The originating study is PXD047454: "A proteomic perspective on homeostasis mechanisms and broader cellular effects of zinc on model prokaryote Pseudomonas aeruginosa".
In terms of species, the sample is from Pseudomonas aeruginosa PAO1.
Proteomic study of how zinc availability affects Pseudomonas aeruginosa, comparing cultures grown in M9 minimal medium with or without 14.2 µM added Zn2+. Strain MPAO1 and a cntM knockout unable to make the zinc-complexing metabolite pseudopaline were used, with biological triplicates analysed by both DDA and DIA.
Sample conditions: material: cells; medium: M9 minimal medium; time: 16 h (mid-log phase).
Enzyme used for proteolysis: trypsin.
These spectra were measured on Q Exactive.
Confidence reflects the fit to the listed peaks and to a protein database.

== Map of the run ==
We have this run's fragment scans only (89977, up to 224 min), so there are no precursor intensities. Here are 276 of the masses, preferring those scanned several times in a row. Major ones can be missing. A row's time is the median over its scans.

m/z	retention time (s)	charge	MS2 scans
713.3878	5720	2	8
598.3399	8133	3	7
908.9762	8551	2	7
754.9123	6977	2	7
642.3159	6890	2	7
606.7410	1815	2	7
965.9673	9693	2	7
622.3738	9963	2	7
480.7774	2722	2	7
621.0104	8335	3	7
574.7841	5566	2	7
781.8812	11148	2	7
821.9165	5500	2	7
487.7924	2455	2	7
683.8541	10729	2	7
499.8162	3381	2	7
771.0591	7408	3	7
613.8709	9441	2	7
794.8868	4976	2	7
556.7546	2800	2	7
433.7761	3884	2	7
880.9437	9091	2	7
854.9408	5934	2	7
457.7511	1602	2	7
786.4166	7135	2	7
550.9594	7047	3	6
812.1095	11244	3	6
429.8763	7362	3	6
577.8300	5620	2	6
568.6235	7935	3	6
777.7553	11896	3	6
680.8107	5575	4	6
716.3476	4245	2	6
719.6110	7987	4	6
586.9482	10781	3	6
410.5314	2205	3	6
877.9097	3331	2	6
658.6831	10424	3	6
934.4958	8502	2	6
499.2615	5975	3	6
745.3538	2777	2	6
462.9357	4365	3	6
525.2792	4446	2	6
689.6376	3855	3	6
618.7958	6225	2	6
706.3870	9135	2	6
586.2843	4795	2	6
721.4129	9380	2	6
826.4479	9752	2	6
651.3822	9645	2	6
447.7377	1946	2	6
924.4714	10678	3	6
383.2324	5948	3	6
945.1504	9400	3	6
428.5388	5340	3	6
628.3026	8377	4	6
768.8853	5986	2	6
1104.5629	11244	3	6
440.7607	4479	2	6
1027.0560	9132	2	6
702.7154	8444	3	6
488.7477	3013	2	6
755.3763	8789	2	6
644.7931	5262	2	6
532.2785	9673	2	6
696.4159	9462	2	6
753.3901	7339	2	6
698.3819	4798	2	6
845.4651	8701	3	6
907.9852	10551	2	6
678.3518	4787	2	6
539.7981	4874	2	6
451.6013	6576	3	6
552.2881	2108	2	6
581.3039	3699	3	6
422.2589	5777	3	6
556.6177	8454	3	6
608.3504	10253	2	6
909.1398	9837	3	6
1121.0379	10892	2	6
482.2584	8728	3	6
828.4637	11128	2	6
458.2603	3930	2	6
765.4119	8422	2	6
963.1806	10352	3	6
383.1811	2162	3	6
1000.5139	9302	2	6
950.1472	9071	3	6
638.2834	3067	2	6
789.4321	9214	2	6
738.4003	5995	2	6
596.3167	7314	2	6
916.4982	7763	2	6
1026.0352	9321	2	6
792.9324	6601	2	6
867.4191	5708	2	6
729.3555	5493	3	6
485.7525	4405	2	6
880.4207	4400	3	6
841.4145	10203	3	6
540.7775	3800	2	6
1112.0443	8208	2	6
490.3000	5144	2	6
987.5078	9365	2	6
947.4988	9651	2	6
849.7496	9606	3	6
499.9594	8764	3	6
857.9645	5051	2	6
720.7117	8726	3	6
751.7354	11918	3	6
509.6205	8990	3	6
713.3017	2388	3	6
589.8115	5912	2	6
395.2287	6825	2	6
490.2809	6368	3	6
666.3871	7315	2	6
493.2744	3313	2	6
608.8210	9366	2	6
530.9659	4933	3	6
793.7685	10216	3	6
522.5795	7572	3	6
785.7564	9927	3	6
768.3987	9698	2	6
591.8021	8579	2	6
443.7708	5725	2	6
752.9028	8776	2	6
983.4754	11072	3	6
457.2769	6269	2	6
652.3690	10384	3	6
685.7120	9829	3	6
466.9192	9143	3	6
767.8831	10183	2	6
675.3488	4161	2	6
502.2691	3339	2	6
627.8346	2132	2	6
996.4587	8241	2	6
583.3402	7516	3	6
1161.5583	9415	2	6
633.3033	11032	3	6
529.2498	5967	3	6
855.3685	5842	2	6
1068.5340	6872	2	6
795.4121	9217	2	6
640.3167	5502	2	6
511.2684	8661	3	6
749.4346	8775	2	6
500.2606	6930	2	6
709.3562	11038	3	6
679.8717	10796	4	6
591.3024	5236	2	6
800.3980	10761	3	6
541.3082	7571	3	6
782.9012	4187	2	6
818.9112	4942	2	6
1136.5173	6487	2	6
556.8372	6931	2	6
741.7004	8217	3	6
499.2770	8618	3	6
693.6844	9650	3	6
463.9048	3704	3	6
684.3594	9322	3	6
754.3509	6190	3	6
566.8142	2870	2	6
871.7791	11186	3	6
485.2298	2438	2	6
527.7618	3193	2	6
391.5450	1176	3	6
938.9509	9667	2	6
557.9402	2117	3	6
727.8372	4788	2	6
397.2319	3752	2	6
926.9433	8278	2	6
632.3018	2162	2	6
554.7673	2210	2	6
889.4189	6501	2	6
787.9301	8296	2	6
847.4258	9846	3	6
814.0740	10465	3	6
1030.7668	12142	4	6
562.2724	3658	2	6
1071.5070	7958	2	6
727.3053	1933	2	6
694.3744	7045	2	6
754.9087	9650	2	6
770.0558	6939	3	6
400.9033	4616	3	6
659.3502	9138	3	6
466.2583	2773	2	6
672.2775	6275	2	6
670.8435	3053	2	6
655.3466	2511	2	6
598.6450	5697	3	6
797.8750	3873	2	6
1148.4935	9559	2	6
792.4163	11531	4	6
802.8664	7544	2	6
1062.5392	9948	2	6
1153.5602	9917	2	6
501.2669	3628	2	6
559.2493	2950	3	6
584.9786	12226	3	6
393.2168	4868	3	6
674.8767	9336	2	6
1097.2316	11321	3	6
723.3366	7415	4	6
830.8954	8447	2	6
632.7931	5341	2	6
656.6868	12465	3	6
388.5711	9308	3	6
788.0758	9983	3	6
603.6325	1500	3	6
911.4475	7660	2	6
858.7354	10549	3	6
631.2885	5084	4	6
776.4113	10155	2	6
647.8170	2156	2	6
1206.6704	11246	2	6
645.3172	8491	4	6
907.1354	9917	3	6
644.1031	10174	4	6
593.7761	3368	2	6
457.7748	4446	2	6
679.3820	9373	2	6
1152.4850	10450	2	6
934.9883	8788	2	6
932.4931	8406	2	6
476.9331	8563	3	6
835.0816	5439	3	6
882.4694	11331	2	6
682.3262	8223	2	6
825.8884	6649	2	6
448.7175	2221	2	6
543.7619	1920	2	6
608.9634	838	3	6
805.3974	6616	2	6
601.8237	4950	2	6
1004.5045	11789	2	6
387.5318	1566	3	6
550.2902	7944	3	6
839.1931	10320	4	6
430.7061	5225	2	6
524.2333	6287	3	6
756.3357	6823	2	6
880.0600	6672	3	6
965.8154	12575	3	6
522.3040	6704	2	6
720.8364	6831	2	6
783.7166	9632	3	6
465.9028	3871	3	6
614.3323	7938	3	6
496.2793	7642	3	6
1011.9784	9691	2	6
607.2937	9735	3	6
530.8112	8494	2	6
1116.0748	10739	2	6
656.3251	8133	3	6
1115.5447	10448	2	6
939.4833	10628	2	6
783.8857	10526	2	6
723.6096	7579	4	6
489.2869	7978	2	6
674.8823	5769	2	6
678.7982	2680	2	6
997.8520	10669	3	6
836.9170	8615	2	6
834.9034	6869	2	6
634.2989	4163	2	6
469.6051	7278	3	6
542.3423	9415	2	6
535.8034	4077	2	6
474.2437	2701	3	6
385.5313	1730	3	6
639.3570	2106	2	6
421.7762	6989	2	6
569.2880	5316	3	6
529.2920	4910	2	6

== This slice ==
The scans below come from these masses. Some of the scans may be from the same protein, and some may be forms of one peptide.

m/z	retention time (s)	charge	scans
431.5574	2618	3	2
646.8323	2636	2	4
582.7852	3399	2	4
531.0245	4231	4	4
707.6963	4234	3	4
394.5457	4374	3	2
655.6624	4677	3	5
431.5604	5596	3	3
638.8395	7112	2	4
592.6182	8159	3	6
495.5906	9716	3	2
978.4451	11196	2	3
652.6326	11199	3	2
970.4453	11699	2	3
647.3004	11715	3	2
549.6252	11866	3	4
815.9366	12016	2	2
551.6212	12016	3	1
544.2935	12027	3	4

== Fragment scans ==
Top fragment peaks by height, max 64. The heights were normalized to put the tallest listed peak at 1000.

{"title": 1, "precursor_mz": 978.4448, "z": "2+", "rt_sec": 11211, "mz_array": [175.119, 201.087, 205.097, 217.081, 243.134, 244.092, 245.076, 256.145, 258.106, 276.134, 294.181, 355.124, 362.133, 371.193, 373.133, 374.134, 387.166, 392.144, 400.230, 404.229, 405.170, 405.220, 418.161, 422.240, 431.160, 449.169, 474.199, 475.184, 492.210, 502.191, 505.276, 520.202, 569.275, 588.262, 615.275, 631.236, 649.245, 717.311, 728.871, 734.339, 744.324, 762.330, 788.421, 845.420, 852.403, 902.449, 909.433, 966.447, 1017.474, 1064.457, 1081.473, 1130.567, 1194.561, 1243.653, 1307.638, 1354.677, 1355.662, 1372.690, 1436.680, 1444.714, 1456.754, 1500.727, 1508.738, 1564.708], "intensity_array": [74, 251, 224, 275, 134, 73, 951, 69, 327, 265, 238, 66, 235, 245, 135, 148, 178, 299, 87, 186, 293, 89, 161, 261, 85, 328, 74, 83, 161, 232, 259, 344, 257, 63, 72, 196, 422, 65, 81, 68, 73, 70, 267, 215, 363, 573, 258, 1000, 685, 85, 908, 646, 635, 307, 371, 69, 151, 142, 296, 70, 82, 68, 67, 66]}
Best match: DEFGAELLDGGPWM[Oxidation]QFK (confident, 99%)
Protein: Isocitrate dehydrogenase [NADP] (icd, Q02NB5)
Marked peaks:
mz,ion
966.447,y8
245.076,b2
1081.473,y9
1017.474,y9-64
1130.567,y10-64
1194.561,y10
902.449,y8-64
649.245,b6
1307.638,y11
852.403,y6
520.202,b5
449.169,b4
258.106,int. GAE
392.144,b3
1436.680,y12
217.081,a2
276.134,int. QF
422.240,y3
505.276,y4-64
909.433,y7
569.275,y4
201.087,int. AE
371.193,int. GAEL
294.181,y2
502.191,b5-18
205.097,int. FG
631.236,b6-18
404.229,y3-18
492.210,a5
374.134,b3-18
1372.690,y12-64
243.134,int. EL
431.160,b4-18
1064.457,y9-17
744.324,b7-18
762.330,b7
734.339,a7

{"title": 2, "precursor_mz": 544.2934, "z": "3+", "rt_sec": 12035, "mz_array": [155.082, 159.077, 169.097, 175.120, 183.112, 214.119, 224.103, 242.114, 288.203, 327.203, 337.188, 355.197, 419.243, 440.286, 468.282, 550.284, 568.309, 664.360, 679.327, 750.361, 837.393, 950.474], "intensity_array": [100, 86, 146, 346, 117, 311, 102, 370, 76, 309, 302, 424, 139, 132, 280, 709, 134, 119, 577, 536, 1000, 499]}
Best match: VNPGSLILSAEMMLR (confident, 99%)
Protein: Isocitrate dehydrogenase [NADP] (icd, Q02NB5)
Marked peaks:
mz,ion
837.393,y7
550.284,y4
679.327,y5
750.361,y6
950.474,y8
355.197,int. PGSL
242.114,int. PGS
175.120,y1
214.119,b2
468.282,int. PGSLI
419.243,y3
568.309,b6
664.360,b7-17
224.103,int. PGS-18
155.082,int. PG
159.077,int. SA
288.203,y2

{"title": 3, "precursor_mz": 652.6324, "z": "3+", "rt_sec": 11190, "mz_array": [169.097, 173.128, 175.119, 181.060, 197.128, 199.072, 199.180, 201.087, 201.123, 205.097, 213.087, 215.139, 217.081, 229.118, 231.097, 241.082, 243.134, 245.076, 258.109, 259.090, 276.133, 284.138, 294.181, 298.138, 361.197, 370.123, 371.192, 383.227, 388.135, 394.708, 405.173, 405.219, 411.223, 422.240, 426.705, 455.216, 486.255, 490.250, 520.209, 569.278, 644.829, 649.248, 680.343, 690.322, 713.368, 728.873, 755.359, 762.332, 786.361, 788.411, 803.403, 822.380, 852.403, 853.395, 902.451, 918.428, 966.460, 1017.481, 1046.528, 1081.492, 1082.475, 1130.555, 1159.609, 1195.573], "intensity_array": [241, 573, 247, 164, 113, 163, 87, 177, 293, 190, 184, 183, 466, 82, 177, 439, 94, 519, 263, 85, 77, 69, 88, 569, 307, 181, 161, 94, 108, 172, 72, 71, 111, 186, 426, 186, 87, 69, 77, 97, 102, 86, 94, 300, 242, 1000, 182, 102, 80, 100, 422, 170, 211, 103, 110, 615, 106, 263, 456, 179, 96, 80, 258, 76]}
The same neutral mass as scan 1, at another charge and at about the same time. The peaks in common include that scan's b6, b7, y2, y3, y4, y6, y8 and y9.
Best match: DEFGAELLDGGPWM[Oxidation]QFK (confident, 99%)
Protein: Isocitrate dehydrogenase [NADP] (icd, Q02NB5)
Marked peaks:
mz,ion
245.076,b2
217.081,a2
426.705,y6^2
258.109,int. GAE
1017.481,y9-64
852.403,y6
455.216,y7^2
422.240,y3
755.359,y5
1081.492,y9
394.708,y6-64^2
371.192,int. GAEL
902.451,y8-64
966.460,y8
762.332,b7
788.411,y6-64
569.278,y4
294.181,y2
649.248,b6
520.209,b5
276.133,int. FGA
405.219,y3-17
Further peaks fit a co-eluting peptide: EEEIPAELKDLAEEWR (3+, m/z 652.99): y1 175.119, b2 259.090, y2 361.197, b3 388.135, y5 690.322, y6 803.403, y7 918.428, y8 1046.528, y9 1159.609

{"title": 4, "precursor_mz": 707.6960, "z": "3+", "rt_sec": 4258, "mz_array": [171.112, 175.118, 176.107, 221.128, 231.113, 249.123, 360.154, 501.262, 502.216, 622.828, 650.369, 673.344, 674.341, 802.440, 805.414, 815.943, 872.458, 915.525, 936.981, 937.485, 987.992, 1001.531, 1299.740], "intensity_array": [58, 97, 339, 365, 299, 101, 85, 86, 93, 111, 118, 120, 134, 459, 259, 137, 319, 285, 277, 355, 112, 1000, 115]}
Best match: FTENC[Carbamidomethyl]GIGIKPVSQEGTKR (probable, 90%)
Protein: Isocitrate dehydrogenase [NADP] (icd, Q02NB5)
Marked peaks:
mz,ion
1001.531,y9
221.128,a2
937.485,y17^2 isotope
872.458,y16^2
231.113,b2-18
936.981,y17^2
805.414,y7
650.369,y12^2
1299.740,y12
249.123,b2
175.118,y1
360.154,b3-18
171.112,int. GI

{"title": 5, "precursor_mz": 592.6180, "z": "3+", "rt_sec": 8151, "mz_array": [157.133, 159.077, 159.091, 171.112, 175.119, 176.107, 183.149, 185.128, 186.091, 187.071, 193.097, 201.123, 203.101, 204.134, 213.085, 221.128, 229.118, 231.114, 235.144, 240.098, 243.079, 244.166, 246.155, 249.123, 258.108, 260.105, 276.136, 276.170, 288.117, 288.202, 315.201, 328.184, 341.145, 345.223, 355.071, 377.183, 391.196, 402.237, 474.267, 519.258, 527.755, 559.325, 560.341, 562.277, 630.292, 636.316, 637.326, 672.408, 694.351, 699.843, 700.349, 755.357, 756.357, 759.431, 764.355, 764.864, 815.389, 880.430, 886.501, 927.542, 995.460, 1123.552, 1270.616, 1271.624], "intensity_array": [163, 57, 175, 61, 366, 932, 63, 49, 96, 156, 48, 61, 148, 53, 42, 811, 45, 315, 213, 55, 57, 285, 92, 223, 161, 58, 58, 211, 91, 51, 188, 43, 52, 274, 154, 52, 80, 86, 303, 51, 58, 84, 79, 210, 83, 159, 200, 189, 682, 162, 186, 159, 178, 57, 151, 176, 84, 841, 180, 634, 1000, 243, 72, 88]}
Best match: FTEGAFKDWGYEVAR (confident, 99%)
Protein: Isocitrate dehydrogenase [NADP] (icd, Q02NB5)
Marked peaks:
mz,ion
995.460,y8
880.430,y7
221.128,a2
694.351,y6
175.119,y1
231.114,b2-18
474.267,y4
345.223,y3
1123.552,y9
249.123,b2
276.170,int. FK
562.277,y9^2
637.326,y5
700.349,y12^2 isotope
159.091,immonium W
699.843,y12^2
258.108,int. EGA
755.357,y13-18^2
187.071,int. EG
764.355,y13^2
246.155,y2
288.117,int. TEG
1271.624,y10 isotope
391.196,b7^2
1270.616,y10
171.112,int. VA
201.123,int. EV-28
276.136,int. GAF
159.077,int. EG-28
240.098,int. EGA-18
229.118,int. EV

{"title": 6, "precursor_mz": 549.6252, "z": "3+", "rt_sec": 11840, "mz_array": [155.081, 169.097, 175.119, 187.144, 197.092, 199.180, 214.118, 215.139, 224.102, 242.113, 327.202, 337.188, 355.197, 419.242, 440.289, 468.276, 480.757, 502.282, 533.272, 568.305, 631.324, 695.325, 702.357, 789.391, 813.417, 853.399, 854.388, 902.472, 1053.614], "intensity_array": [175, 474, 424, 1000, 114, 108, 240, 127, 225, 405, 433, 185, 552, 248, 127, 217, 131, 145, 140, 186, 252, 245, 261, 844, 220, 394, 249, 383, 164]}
Relative to scan 2, the neutral mass is about 16.00 Da heavier. The peaks in common include scan 2's b2, b6, y1 and y3. Shifted by that mass: scan 2's y5 to 695.325, y7 to 853.399.
Best match: VNPGSLILSAEM[Oxidation]MLR (probable, 85%); else something else (unlikely, 15%)
Protein: Isocitrate dehydrogenase [NADP] (icd, Q02NB5)
Marked peaks:
mz,ion
789.391,y7-64
355.197,int. PGSL
175.119,y1
242.113,int. PGS
853.399,y7
902.472,y8-64
702.357,y6-64
631.324,y11-18^2
419.242,y3
695.325,y5
214.118,b2
224.102,int. PGS-18
568.305,b6
502.282,y4-64
197.092,b2-17

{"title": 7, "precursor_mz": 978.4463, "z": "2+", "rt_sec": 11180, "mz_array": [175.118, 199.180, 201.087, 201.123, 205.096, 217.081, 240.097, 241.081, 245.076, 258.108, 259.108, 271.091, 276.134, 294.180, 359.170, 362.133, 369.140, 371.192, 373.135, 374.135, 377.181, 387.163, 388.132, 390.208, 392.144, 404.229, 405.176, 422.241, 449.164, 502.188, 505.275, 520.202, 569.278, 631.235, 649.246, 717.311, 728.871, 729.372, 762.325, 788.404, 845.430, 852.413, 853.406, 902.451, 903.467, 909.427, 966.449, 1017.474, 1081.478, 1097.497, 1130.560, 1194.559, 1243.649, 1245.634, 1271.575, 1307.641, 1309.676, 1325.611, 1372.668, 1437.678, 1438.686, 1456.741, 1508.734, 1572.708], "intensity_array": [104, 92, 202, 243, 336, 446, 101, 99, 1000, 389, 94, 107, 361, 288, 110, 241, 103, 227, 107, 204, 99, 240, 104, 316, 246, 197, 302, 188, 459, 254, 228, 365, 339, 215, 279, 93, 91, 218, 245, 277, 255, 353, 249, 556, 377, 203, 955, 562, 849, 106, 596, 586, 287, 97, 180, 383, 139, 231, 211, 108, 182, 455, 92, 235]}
The same neutral mass as scan 3, in a different charge state and at about the same time. Shared peaks include that scan's b6, b7, y2, y3, y4, y6, y8 and y9.
Best match: DEFGAELLDGGPWM[Oxidation]QFK (confident, 99%)
Protein: Isocitrate dehydrogenase [NADP] (icd, Q02NB5)
Marked peaks:
mz,ion
245.076,b2
966.449,y8
1081.478,y9
1130.560,y10-64
1194.559,y10
1017.474,y9-64
902.451,y8-64
449.164,b4
217.081,a2
258.108,int. GAE
1307.641,y11
520.202,b5
276.134,int. QF
852.413,y6
569.278,y4
205.096,int. FG
405.176,int. EFGA
294.180,y2
1243.649,y11-64
649.246,b6
788.404,y6-64
845.430,y7-64
502.188,b5-18
392.144,b3
762.325,b7
505.275,y4-64
371.192,int. GAEL
631.235,b6-18
374.135,b3-18
909.427,y7
201.087,int. AE
404.229,y3-18
422.241,y3
240.097,int. GAE-18

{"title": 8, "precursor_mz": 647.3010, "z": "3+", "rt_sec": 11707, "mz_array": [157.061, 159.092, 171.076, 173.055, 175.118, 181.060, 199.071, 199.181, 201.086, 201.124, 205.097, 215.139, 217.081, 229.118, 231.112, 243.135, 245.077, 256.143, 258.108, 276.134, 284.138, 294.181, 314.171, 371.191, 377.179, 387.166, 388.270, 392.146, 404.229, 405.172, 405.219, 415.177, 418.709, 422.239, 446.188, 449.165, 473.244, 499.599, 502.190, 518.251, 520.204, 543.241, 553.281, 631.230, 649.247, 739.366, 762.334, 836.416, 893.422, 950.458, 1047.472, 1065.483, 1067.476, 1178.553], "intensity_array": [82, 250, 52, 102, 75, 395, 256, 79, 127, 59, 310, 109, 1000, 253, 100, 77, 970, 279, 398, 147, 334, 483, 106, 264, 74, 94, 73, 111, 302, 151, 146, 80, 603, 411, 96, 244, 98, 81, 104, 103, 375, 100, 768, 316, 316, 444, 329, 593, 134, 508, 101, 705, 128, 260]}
Against scan 1, the neutral mass is about 15.99 Da lighter. Recurring here: scan 1's b2, b3, b4, b5, b6, b7, y2 and y3. Moved by the same mass: scan 1's y4 to 553.281, y6 to 836.416, y7 to 893.422, y8 to 950.458, y9 to 1065.483.
Best match: DEFGAELLDGGPWMQFK (confident, 99%)
Protein: Isocitrate dehydrogenase [NADP] (icd, Q02NB5)
Marked peaks:
mz,ion
217.081,a2
245.077,b2
553.281,y4
1065.483,y9
418.709,y6^2
836.416,y6
950.458,y8
294.181,y2
739.366,y5
422.239,y3
258.108,int. GAE
520.204,b5
284.138,int. PW
762.334,b7
631.230,b6-18
649.247,b6
205.097,int. FG
404.229,y3-18
256.143,int. PW-28
371.191,int. GAEL
1178.553,y10
229.118,int. LD
159.092,immonium W
449.165,b4
276.134,int. QF
405.219,y3-17
893.422,y7
201.086,int. AE
392.146,b3
215.139,int. EL-28
314.171,int. AEL
502.190,b5-18
173.055,int. DG
1047.472,b10
543.241,int. PWMQ
446.188,int. WMQ
415.177,int. PWM
243.135,int. EL
201.124,int. LD-28

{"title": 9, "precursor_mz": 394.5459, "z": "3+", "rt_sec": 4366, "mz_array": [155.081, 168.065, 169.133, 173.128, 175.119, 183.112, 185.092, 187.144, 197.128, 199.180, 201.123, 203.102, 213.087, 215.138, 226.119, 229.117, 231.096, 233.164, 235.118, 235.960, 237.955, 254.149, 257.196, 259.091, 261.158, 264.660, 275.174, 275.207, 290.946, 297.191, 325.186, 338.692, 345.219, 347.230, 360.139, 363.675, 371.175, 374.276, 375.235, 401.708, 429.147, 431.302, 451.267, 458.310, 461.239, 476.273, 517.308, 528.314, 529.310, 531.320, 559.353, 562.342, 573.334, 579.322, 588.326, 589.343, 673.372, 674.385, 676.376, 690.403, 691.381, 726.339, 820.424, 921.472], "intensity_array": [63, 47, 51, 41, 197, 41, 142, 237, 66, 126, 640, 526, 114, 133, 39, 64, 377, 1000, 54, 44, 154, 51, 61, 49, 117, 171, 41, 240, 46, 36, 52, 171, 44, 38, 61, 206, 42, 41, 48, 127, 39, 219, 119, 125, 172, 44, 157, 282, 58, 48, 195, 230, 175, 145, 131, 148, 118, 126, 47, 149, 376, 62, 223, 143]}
Best match: FLTEEMGVKK (confident, 99%)
Protein: Isocitrate dehydrogenase [NADP] (icd, Q02NB5)
Marked peaks:
mz,ion
233.164,a2
691.381,y6
275.207,y2
562.342,y5
820.424,y7
431.302,y4
461.239,y8^2
921.472,y8
401.708,y7-18^2
673.372,y6-18
261.158,b2
360.139,int. TEE
257.196,y2-18
374.276,y3

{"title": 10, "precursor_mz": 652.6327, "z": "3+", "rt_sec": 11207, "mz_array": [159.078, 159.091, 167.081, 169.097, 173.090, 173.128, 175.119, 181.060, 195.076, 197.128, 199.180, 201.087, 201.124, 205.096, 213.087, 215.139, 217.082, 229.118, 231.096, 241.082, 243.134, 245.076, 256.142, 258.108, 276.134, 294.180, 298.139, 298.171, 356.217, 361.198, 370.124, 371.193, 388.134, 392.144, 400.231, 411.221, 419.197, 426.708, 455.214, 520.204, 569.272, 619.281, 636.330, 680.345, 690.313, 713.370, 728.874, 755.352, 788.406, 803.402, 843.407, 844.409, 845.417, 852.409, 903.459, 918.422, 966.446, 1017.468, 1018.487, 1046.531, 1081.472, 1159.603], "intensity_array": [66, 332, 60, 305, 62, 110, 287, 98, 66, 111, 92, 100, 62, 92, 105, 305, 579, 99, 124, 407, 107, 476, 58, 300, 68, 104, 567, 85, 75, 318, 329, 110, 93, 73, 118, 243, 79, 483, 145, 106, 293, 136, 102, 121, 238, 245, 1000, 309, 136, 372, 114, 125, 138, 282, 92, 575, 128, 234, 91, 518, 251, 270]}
Same precursor as scan 3 and at about the same time. The peaks in common include scan 3's y2, y4, y5, y6, y6^2, y7^2, y8 and y9.
Best match: DEFGAELLDGGPWM[Oxidation]QFK (confident, 99%)
Protein: Isocitrate dehydrogenase [NADP] (icd, Q02NB5)
Marked peaks:
mz,ion
217.082,a2
426.708,y6^2
245.076,b2
159.091,immonium W
755.352,y5
258.108,int. GAE
569.272,y4
852.409,y6
1081.472,y9
455.214,y7^2
788.406,y6-64
966.446,y8
371.193,int. GAEL
520.204,b5
294.180,y2
356.217,int. ELL
392.144,b3
276.134,int. FGA
Further peaks fit a co-eluting peptide: EEEIPAELKDLAEEWR (3+, m/z 652.99): y1 175.119, y2 361.198, b3 388.134, y4 619.281, y5 690.313, y6 803.402, y7 918.422, y9 1159.603

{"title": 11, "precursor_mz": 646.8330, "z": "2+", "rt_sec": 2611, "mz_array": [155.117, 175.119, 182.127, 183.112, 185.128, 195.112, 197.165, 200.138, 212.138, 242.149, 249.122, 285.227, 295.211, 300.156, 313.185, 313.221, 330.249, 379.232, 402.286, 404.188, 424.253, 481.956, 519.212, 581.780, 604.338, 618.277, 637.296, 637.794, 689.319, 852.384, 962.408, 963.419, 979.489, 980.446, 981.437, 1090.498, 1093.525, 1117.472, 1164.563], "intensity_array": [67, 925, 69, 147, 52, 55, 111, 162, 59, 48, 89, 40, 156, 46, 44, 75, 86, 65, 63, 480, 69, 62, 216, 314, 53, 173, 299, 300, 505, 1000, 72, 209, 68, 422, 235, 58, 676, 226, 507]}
Best match: KALQYAVDNDR (confident, 99%)
Protein: Isocitrate dehydrogenase [NADP] (icd, Q02NB5)
Marked peaks:
mz,ion
852.384,y7
175.119,y1
1093.525,y9
1164.563,y10
689.319,y6
404.188,y3
980.446,y8
519.212,y4
963.419,y8-17
618.277,y5
200.138,b2
295.211,b3-18
183.112,b2-17
313.221,b3
182.127,b2-18
424.253,b4-17
604.338,b5
185.128,int. AL
242.149,int. LQ
313.185,int. ALQ
285.227,a3

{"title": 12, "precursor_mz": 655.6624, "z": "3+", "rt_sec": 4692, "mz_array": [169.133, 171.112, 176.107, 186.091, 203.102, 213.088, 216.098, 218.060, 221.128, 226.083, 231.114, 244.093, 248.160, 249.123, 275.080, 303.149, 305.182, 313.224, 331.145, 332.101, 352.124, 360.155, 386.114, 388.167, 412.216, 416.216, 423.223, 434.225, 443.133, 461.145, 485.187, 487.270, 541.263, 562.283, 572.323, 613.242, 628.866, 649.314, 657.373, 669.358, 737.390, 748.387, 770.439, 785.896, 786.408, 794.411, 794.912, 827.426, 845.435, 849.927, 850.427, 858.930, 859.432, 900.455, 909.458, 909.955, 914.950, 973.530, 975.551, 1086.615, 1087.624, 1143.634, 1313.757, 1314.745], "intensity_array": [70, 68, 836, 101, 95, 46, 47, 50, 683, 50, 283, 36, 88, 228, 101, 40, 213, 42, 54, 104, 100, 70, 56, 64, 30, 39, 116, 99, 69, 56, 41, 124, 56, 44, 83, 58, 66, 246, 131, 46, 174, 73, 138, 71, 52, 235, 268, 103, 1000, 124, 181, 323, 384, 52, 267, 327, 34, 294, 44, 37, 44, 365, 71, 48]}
Against scan 4, this peptide measures about 156.10 Da lighter. The peaks in common include that scan's b2. Shifted by that mass, divided by the ion's charge: scan 4's y7 to 649.314 (y6 here), y9 to 845.435 (y8 here), y12 to 1143.634 (y11 here), y12^2 to 572.323 (y11^2 here), y16^2 to 794.411 (y15^2 here).
Best match: FTENC[Carbamidomethyl]GIGIKPVSQEGTK (confident, 99%)
Protein: Isocitrate dehydrogenase [NADP] (icd, Q02NB5)
Marked peaks:
mz,ion
845.435,y8
221.128,a2
859.432,y16^2 isotope
1143.634,y11
909.955,y17^2 isotope
858.930,y16^2
973.530,y9
231.114,b2-18
794.912,y15^2 isotope
909.458,y17^2
649.314,y6
794.411,y15^2
249.123,b2
305.182,y3
850.427,y16-17^2
737.390,y14^2
657.373,y13^2
849.927,y16-18^2
487.270,y9^2
423.223,y8^2
332.101,int. NC[Carbamidomethyl]G
827.426,y8-18
275.080,int. NC[Carbamidomethyl]
434.225,y4
248.160,y2
572.323,y11^2
748.387,y7
785.896,y15-17^2
360.155,b3-18
171.112,int. GI
628.866,y12^2
388.167,int. C[Carbamidomethyl]GIG
541.263,int. PVSQE
461.145,int. ENC[Carbamidomethyl]G
331.145,int. C[Carbamidomethyl]GI
900.455,y17-18^2
226.083,int. EN-18
218.060,int. C[Carbamidomethyl]G
216.098,int. SQ
1087.624,y10 isotope
562.283,y5
416.216,y4-18
1086.615,y10
244.093,int. EN
412.216,int. PVSQ

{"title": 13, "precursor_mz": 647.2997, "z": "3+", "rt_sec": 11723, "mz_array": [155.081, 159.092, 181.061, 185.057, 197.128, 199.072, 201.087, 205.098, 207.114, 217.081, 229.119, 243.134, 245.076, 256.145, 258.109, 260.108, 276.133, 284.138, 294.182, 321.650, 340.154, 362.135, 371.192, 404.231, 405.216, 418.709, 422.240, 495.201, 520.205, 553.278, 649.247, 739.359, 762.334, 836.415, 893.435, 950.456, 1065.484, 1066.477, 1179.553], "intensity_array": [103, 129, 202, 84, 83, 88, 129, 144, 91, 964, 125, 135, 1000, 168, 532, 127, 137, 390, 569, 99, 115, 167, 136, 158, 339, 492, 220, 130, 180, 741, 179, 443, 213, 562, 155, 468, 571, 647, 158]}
The same precursor as scan 8 and at about the same time. Recurring here: scan 8's y3, y4, y5, y6, y6^2, y7, y8 and y9.
Best match: DEFGAELLDGGPWMQFK (confident, 99%)
Protein: Isocitrate dehydrogenase [NADP] (icd, Q02NB5)
Marked peaks:
mz,ion
245.076,b2
217.081,a2
553.278,y4
1065.484,y9
294.182,y2
836.415,y6
258.109,int. GAE
418.709,y6^2
950.456,y8
739.359,y5
284.138,int. PW
405.216,y3-17
422.240,y3
762.334,b7
520.205,b5
649.247,b6
256.145,int. PW-28
404.231,y3-18
893.435,y7
205.098,int. FG
276.133,int. QF
371.192,int. GAEL
243.134,int. EL
201.087,int. AE
159.092,immonium W
260.108,int. MQ
229.119,int. LD
155.081,int. GP

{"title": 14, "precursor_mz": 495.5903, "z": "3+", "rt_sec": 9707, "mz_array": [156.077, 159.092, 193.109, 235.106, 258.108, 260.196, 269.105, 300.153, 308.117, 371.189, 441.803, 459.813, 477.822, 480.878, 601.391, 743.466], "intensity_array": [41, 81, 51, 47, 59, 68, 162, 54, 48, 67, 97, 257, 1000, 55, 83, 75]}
Best match: HMGWTEAADLIIK (probable, 90%)
Protein: Isocitrate dehydrogenase [NADP] (icd, Q02NB5)
Marked peaks:
mz,ion
269.105,b2
601.391,y5
159.092,immonium W
743.466,y7
260.196,y2
258.108,int. AAD
300.153,int. ADL
308.117,b3-18

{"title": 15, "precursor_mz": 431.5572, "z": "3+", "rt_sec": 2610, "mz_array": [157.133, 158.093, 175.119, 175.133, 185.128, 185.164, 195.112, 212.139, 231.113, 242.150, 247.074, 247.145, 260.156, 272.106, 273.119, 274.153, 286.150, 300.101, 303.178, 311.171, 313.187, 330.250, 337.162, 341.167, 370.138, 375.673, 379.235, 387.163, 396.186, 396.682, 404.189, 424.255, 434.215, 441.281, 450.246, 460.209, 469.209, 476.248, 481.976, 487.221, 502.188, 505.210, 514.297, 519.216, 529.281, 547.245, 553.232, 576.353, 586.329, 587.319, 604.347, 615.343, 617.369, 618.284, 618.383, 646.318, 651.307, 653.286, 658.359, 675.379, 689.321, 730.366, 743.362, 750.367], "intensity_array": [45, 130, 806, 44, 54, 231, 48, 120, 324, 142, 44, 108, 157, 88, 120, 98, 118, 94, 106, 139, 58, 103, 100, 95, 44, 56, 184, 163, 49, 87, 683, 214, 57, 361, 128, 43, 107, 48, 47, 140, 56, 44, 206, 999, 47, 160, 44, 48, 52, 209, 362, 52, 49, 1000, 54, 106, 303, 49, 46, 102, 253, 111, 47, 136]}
The same neutral mass as scan 11, at another charge and at about the same time. Recurring here: scan 11's b5, y1, y3, y4, y5 and y6.
Best match: KALQYAVDNDR (confident, 99%)
Protein: Isocitrate dehydrogenase [NADP] (icd, Q02NB5)
Marked peaks:
mz,ion
618.284,y5
519.216,y4
175.119,y1
404.189,y3
604.347,b5
441.281,b4
689.321,y6
424.255,b4-17
587.319,b5-17
387.163,y3-17
242.150,int. LQ
158.093,y1-17
273.119,y2-17
212.139,b4-18^2
675.379,b6
313.187,int. ALQ
502.188,y4-17
185.128,int. AL
586.329,b5-18
476.248,int. ALQY
576.353,a5
658.359,b6-17
157.133,int. AL-28
Further peaks fit a co-eluting peptide: AAHGLPPVDEQR (3+, m/z 430.56): y2 303.178, b4 337.162, b5 450.246, y4 547.245, y5 646.318

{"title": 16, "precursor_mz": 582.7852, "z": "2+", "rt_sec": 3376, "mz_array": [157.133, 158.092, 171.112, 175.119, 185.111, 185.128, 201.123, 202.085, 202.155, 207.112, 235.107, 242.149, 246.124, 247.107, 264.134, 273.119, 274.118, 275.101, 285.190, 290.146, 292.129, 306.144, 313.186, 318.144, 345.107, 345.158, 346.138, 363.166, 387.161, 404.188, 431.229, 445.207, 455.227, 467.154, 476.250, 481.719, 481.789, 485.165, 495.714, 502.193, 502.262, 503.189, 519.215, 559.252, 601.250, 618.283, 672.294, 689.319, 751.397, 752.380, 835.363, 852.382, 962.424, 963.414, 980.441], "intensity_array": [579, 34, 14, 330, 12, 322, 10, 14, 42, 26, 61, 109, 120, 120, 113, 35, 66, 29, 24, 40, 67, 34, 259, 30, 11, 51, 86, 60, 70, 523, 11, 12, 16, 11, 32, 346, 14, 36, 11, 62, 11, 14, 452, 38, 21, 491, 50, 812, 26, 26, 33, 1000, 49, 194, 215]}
Relative to scan 15, this peptide measures about 128.09 Da lighter. The peaks in common include that scan's y1, y3, y4, y5 and y6. Shifted by that mass: that scan's b4 to 313.186 (b3 here), b5 to 476.250 (b4 here).
Best match: ALQYAVDNDR (confident, 99%)
Protein: Isocitrate dehydrogenase [NADP] (icd, Q02NB5)
Marked peaks:
mz,ion
852.382,y7
689.319,y6
157.133,a2
404.188,y3
618.283,y5
519.215,y4
481.719,y8-18^2
175.119,y1
185.128,b2
313.186,b3
980.441,y8
963.414,y8-17
264.134,int. QY-28
242.149,int. LQ
387.161,y3-17
292.129,int. QY
502.193,y4-17
235.107,int. YA
363.166,int. QYA
672.294,y6-17
962.424,y8-18
290.146,y2
273.119,y2-17
158.092,y1-17
835.363,y7-17
476.250,b4
207.112,int. YA-28
285.190,a3
171.112,int. AV

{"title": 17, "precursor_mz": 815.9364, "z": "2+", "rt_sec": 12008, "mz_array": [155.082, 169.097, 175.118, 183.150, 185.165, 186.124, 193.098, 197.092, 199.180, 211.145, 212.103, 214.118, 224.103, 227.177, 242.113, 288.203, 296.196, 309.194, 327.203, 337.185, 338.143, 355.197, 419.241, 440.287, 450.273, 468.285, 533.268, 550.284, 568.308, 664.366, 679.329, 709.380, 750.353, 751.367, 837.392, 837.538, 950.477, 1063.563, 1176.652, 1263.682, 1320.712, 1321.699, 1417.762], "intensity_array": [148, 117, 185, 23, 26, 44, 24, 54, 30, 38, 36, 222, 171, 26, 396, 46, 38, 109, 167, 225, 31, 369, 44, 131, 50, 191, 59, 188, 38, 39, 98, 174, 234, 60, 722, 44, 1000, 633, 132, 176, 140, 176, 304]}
Same neutral mass as scan 2, at another charge and at about the same time. Shared peaks include that scan's y1, y2, y3, y4, y5, y6, y7 and y8.
Best match: VNPGSLILSAEMMLR (confident, 99%)
Protein: Isocitrate dehydrogenase [NADP] (icd, Q02NB5)
Marked peaks:
mz,ion
950.477,y8
837.392,y7
1063.563,y9
242.113,int. PGS
355.197,int. PGSL
1417.762,y13
750.353,y6
214.118,b2
550.284,y4
175.118,y1
1263.682,y11
709.380,y13^2
224.103,int. PGS-18
155.082,int. PG
1320.712,y12
1176.652,y10
679.329,y5
197.092,b2-17
288.203,y2
419.241,y3
186.124,a2
664.366,b7-17
568.308,b6
212.103,int. NP
199.180,int. LI-28
227.177,int. LI

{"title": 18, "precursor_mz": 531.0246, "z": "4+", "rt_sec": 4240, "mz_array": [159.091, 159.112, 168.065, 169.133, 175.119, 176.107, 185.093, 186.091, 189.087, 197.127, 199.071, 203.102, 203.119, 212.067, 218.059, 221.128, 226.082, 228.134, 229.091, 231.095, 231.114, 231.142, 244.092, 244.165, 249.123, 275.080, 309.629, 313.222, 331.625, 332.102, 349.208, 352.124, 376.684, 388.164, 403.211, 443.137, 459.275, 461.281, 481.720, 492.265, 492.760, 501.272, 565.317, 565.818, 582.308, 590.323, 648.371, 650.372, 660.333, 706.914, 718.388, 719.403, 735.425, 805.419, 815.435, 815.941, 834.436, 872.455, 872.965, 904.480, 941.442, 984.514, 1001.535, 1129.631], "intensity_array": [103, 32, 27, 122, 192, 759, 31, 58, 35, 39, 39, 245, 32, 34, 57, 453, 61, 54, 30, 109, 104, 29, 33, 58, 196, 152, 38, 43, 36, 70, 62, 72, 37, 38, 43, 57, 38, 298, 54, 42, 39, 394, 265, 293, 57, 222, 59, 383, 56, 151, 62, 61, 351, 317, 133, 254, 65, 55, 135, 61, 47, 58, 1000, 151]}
Same neutral mass as scan 4, at another charge and at about the same time. Shared peaks include scan 4's b2, y1, y7, y9, y12^2 and y16^2.
Best match: FTENC[Carbamidomethyl]GIGIKPVSQEGTKR (confident, 99%)
Protein: Isocitrate dehydrogenase [NADP] (icd, Q02NB5)
Marked peaks:
mz,ion
1001.535,y9
221.128,a2
501.272,y9^2
650.372,y12^2
735.425,y14^2
805.419,y7
461.281,y4
565.818,y10^2 isotope
565.317,y10^2
815.941,y15^2 isotope
590.323,y5
249.123,b2
175.119,y1
275.080,int. NC[Carbamidomethyl]
706.914,y13^2
1129.631,y10
815.435,y15^2
169.133,int. PV-28
231.114,b2-18
332.102,int. NC[Carbamidomethyl]G
718.388,y6
226.082,int. EN-18
904.480,y8
984.514,y9-17
218.059,int. C[Carbamidomethyl]G
872.455,y16^2
228.134,int. GIG
403.211,y7^2
492.265,y9-18^2
197.127,int. PV
492.760,y9-17^2
388.164,int. C[Carbamidomethyl]GIG
244.092,int. EN
231.142,y4^2

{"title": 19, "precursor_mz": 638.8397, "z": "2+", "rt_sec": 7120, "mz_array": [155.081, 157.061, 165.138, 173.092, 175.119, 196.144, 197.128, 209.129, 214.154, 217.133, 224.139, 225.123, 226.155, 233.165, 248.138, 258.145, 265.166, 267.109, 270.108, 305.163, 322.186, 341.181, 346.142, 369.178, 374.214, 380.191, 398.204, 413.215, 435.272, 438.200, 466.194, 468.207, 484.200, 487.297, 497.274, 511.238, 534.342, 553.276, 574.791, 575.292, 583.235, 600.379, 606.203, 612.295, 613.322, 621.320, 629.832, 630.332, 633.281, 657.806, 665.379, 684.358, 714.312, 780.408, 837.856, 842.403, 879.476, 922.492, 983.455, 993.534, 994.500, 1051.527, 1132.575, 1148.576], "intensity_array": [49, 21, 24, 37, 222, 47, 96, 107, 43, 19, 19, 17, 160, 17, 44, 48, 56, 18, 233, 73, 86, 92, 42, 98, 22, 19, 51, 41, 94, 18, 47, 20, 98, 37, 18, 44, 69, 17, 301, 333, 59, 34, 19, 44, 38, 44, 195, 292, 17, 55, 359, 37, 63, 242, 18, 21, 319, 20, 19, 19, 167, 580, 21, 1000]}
Best match: KPGDVDMVIFR (confident, 99%)
Protein: Isocitrate dehydrogenase [NADP] (icd, Q02NB5)
Marked peaks:
mz,ion
1148.576,y10
1051.527,y9
665.379,y5
575.292,y10^2 isotope
879.476,y7
574.791,y10^2
630.332,precursor-17^2
780.408,y6
270.108,int. PGD
175.119,y1
629.832,precursor-18^2
994.500,y8
226.155,b2
209.129,b2-17
369.178,int. PGDV
435.272,y3
322.186,y2
305.163,y2-17
534.342,y4
265.166,b3-18
398.204,b4
155.081,int. PG
612.295,b6
346.142,int. VDM
842.403,b8
380.191,b4-18
497.274,b5

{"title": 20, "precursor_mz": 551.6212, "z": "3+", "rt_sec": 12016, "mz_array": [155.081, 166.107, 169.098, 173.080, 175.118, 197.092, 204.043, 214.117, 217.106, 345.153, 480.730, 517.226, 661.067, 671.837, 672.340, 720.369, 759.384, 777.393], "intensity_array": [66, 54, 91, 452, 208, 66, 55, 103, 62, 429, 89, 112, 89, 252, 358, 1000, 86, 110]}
Best match: VNPGSLILSAEMMLR + a sodium ion in place of a proton (+21.982 Da) (site open) (possible, 40%); else something else (possible, 60%)
Protein: Isocitrate dehydrogenase [NADP] (icd, Q02NB5), if the peptide is right
Marked peaks:
mz,ion
720.369,y13^2
672.340,y12^2 isotope
671.837,y12^2
175.118,y1
777.393,y14^2
214.117,b2
197.092,b2-17
155.081,int. PG

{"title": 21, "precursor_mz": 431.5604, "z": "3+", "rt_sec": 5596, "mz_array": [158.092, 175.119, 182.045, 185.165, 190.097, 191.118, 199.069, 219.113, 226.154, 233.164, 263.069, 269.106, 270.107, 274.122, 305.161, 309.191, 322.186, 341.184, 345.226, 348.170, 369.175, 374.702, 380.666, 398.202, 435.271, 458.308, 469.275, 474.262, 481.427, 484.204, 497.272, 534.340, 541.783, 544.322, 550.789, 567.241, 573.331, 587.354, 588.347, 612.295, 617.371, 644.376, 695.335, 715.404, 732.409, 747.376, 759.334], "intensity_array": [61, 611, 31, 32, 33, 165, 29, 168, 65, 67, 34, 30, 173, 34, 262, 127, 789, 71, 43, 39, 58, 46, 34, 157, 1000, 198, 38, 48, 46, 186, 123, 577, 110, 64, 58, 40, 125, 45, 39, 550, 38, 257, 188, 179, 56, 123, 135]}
Against scan 19, the neutral mass is about 15.99 Da heavier. Shared peaks include that scan's b2, b4, b5, b6, y1, y2, y3 and y4.
Best match: KPGDVDM[Oxidation]VIFR (confident, 99%)
Protein: Isocitrate dehydrogenase [NADP] (icd, Q02NB5)
Marked peaks:
mz,ion
435.271,y3
322.186,y2
175.119,y1
534.340,y4
612.295,b6
305.161,y2-17
695.335,b7-64
484.204,int. PGDVD
270.107,int. PGD
398.202,b4
759.334,b7
497.272,b5
226.154,b2
158.092,y1-17
369.175,int. PGDV
617.371,y5-64
469.275,a5
263.069,int. DM[Oxidation]

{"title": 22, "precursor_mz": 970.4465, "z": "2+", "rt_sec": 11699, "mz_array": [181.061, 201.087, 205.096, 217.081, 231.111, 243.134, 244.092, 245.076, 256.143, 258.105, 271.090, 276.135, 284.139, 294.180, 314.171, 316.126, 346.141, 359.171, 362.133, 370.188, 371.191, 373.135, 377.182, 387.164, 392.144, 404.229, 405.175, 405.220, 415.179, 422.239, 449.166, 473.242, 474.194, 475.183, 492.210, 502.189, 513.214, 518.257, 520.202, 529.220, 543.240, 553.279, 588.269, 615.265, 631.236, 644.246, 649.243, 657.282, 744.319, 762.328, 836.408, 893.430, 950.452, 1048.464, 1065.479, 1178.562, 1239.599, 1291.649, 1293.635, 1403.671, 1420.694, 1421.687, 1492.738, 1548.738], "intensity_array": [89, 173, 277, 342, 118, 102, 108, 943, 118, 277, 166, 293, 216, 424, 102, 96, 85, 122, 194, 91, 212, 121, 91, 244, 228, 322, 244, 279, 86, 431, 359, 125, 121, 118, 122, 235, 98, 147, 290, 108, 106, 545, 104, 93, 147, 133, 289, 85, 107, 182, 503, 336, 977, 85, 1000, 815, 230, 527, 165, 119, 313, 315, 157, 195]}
The same neutral mass as scan 13, in a different charge state and at about the same time. Shared peaks include that scan's b7, y2, y3, y4, y6, y7, y8 and y9.
Best match: DEFGAELLDGGPWMQFK (confident, 99%)
Protein: Isocitrate dehydrogenase [NADP] (icd, Q02NB5)
Marked peaks:
mz,ion
1065.479,y9
950.452,y8
245.076,b2
1178.562,y10
553.279,y4
1291.649,y11
836.408,y6
422.239,y3
294.180,y2
449.166,b4
217.081,a2
893.430,y7
404.229,y3-18
1421.687,y12 isotope
1420.694,y12
276.135,int. QF
520.202,b5
649.243,b6
205.096,int. FG
258.105,int. GAE
405.175,int. EFGA
502.189,b5-18
392.144,b3
284.139,int. PW
371.191,int. GAEL
1548.738,y14
762.328,b7
201.087,int. AE
631.236,b6-18
492.210,a5
1403.671,y12-17
256.143,int. PW-28
744.319,b7-18
543.240,int. PWMQ
314.171,int. AEL
243.134,int. EL
415.179,int. PWM

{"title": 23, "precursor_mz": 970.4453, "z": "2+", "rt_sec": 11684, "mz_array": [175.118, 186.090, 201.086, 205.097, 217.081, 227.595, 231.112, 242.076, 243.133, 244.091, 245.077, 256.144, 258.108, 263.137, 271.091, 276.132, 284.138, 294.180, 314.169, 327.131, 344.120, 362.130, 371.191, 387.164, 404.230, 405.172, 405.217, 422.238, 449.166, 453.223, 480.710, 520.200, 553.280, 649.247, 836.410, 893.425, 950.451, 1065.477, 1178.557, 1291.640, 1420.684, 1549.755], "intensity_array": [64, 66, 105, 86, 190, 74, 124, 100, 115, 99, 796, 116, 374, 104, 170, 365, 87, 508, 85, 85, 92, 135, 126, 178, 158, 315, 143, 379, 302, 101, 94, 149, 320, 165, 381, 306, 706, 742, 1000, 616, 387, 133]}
The same neutral mass as scan 13, in a different charge state. The peaks in common include that scan's b6, y2, y3, y4, y6, y7, y8 and y9.
Best match: DEFGAELLDGGPWMQFK (confident, 99%)
Protein: Isocitrate dehydrogenase [NADP] (icd, Q02NB5)
Marked peaks:
mz,ion
1178.557,y10
245.077,b2
1065.477,y9
950.451,y8
1291.640,y11
294.180,y2
1420.684,y12
836.410,y6
422.238,y3
258.108,int. GAE
276.132,int. QF
553.280,y4
405.172,int. EFGA
893.425,y7
449.166,b4
217.081,a2
649.247,b6
404.230,y3-18
520.200,b5
405.217,y3-17
371.191,int. GAEL
256.144,int. PW-28
243.133,int. EL
201.086,int. AE
284.138,int. PW
205.097,int. FG
327.131,int. DGGP
314.169,int. AEL

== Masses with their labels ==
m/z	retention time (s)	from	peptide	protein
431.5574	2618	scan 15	KALQYAVDNDR	icd
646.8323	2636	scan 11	KALQYAVDNDR	icd
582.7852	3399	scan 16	ALQYAVDNDR	icd
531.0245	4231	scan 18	FTENC[Carbamidomethyl]GIGIKPVSQEGTKR	icd
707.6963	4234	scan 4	FTENC[Carbamidomethyl]GIGIKPVSQEGTKR	icd
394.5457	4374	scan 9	FLTEEMGVKK	icd
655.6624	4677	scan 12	FTENC[Carbamidomethyl]GIGIKPVSQEGTK	icd
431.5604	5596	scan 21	KPGDVDM[Oxidation]VIFR	icd
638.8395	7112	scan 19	KPGDVDMVIFR	icd
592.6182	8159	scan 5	FTEGAFKDWGYEVAR	icd
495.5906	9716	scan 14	HMGWTEAADLIIK	icd
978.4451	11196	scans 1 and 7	DEFGAELLDGGPWM[Oxidation]QFK	icd
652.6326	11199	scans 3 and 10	DEFGAELLDGGPWM[Oxidation]QFK	icd
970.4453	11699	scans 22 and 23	DEFGAELLDGGPWMQFK	icd
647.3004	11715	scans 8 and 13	DEFGAELLDGGPWMQFK	icd
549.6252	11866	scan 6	VNPGSLILSAEM[Oxidation]MLR	icd
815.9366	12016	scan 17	VNPGSLILSAEMMLR	icd
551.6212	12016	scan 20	VNPGSLILSAEMMLR plus a sodium ion in place of a proton (+21.982 Da), site not determined (only a guess)	icd, if the peptide is right
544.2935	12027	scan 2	VNPGSLILSAEMMLR	icd

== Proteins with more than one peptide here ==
- Scans 1, 2, 3, 4, 5, 6, 7, 8, 9, 10, 11, 12, 13, 14, 15, 16, 17, 18, 19, 21, 22 and 23: 10 peptides of Isocitrate dehydrogenase [NADP] (icd, Q02NB5). These scans cover residues 145-155, 180-189, 192-210, 214-224, 238-269 and 353-380 of its 418 residues. Scan 20 may belong here too.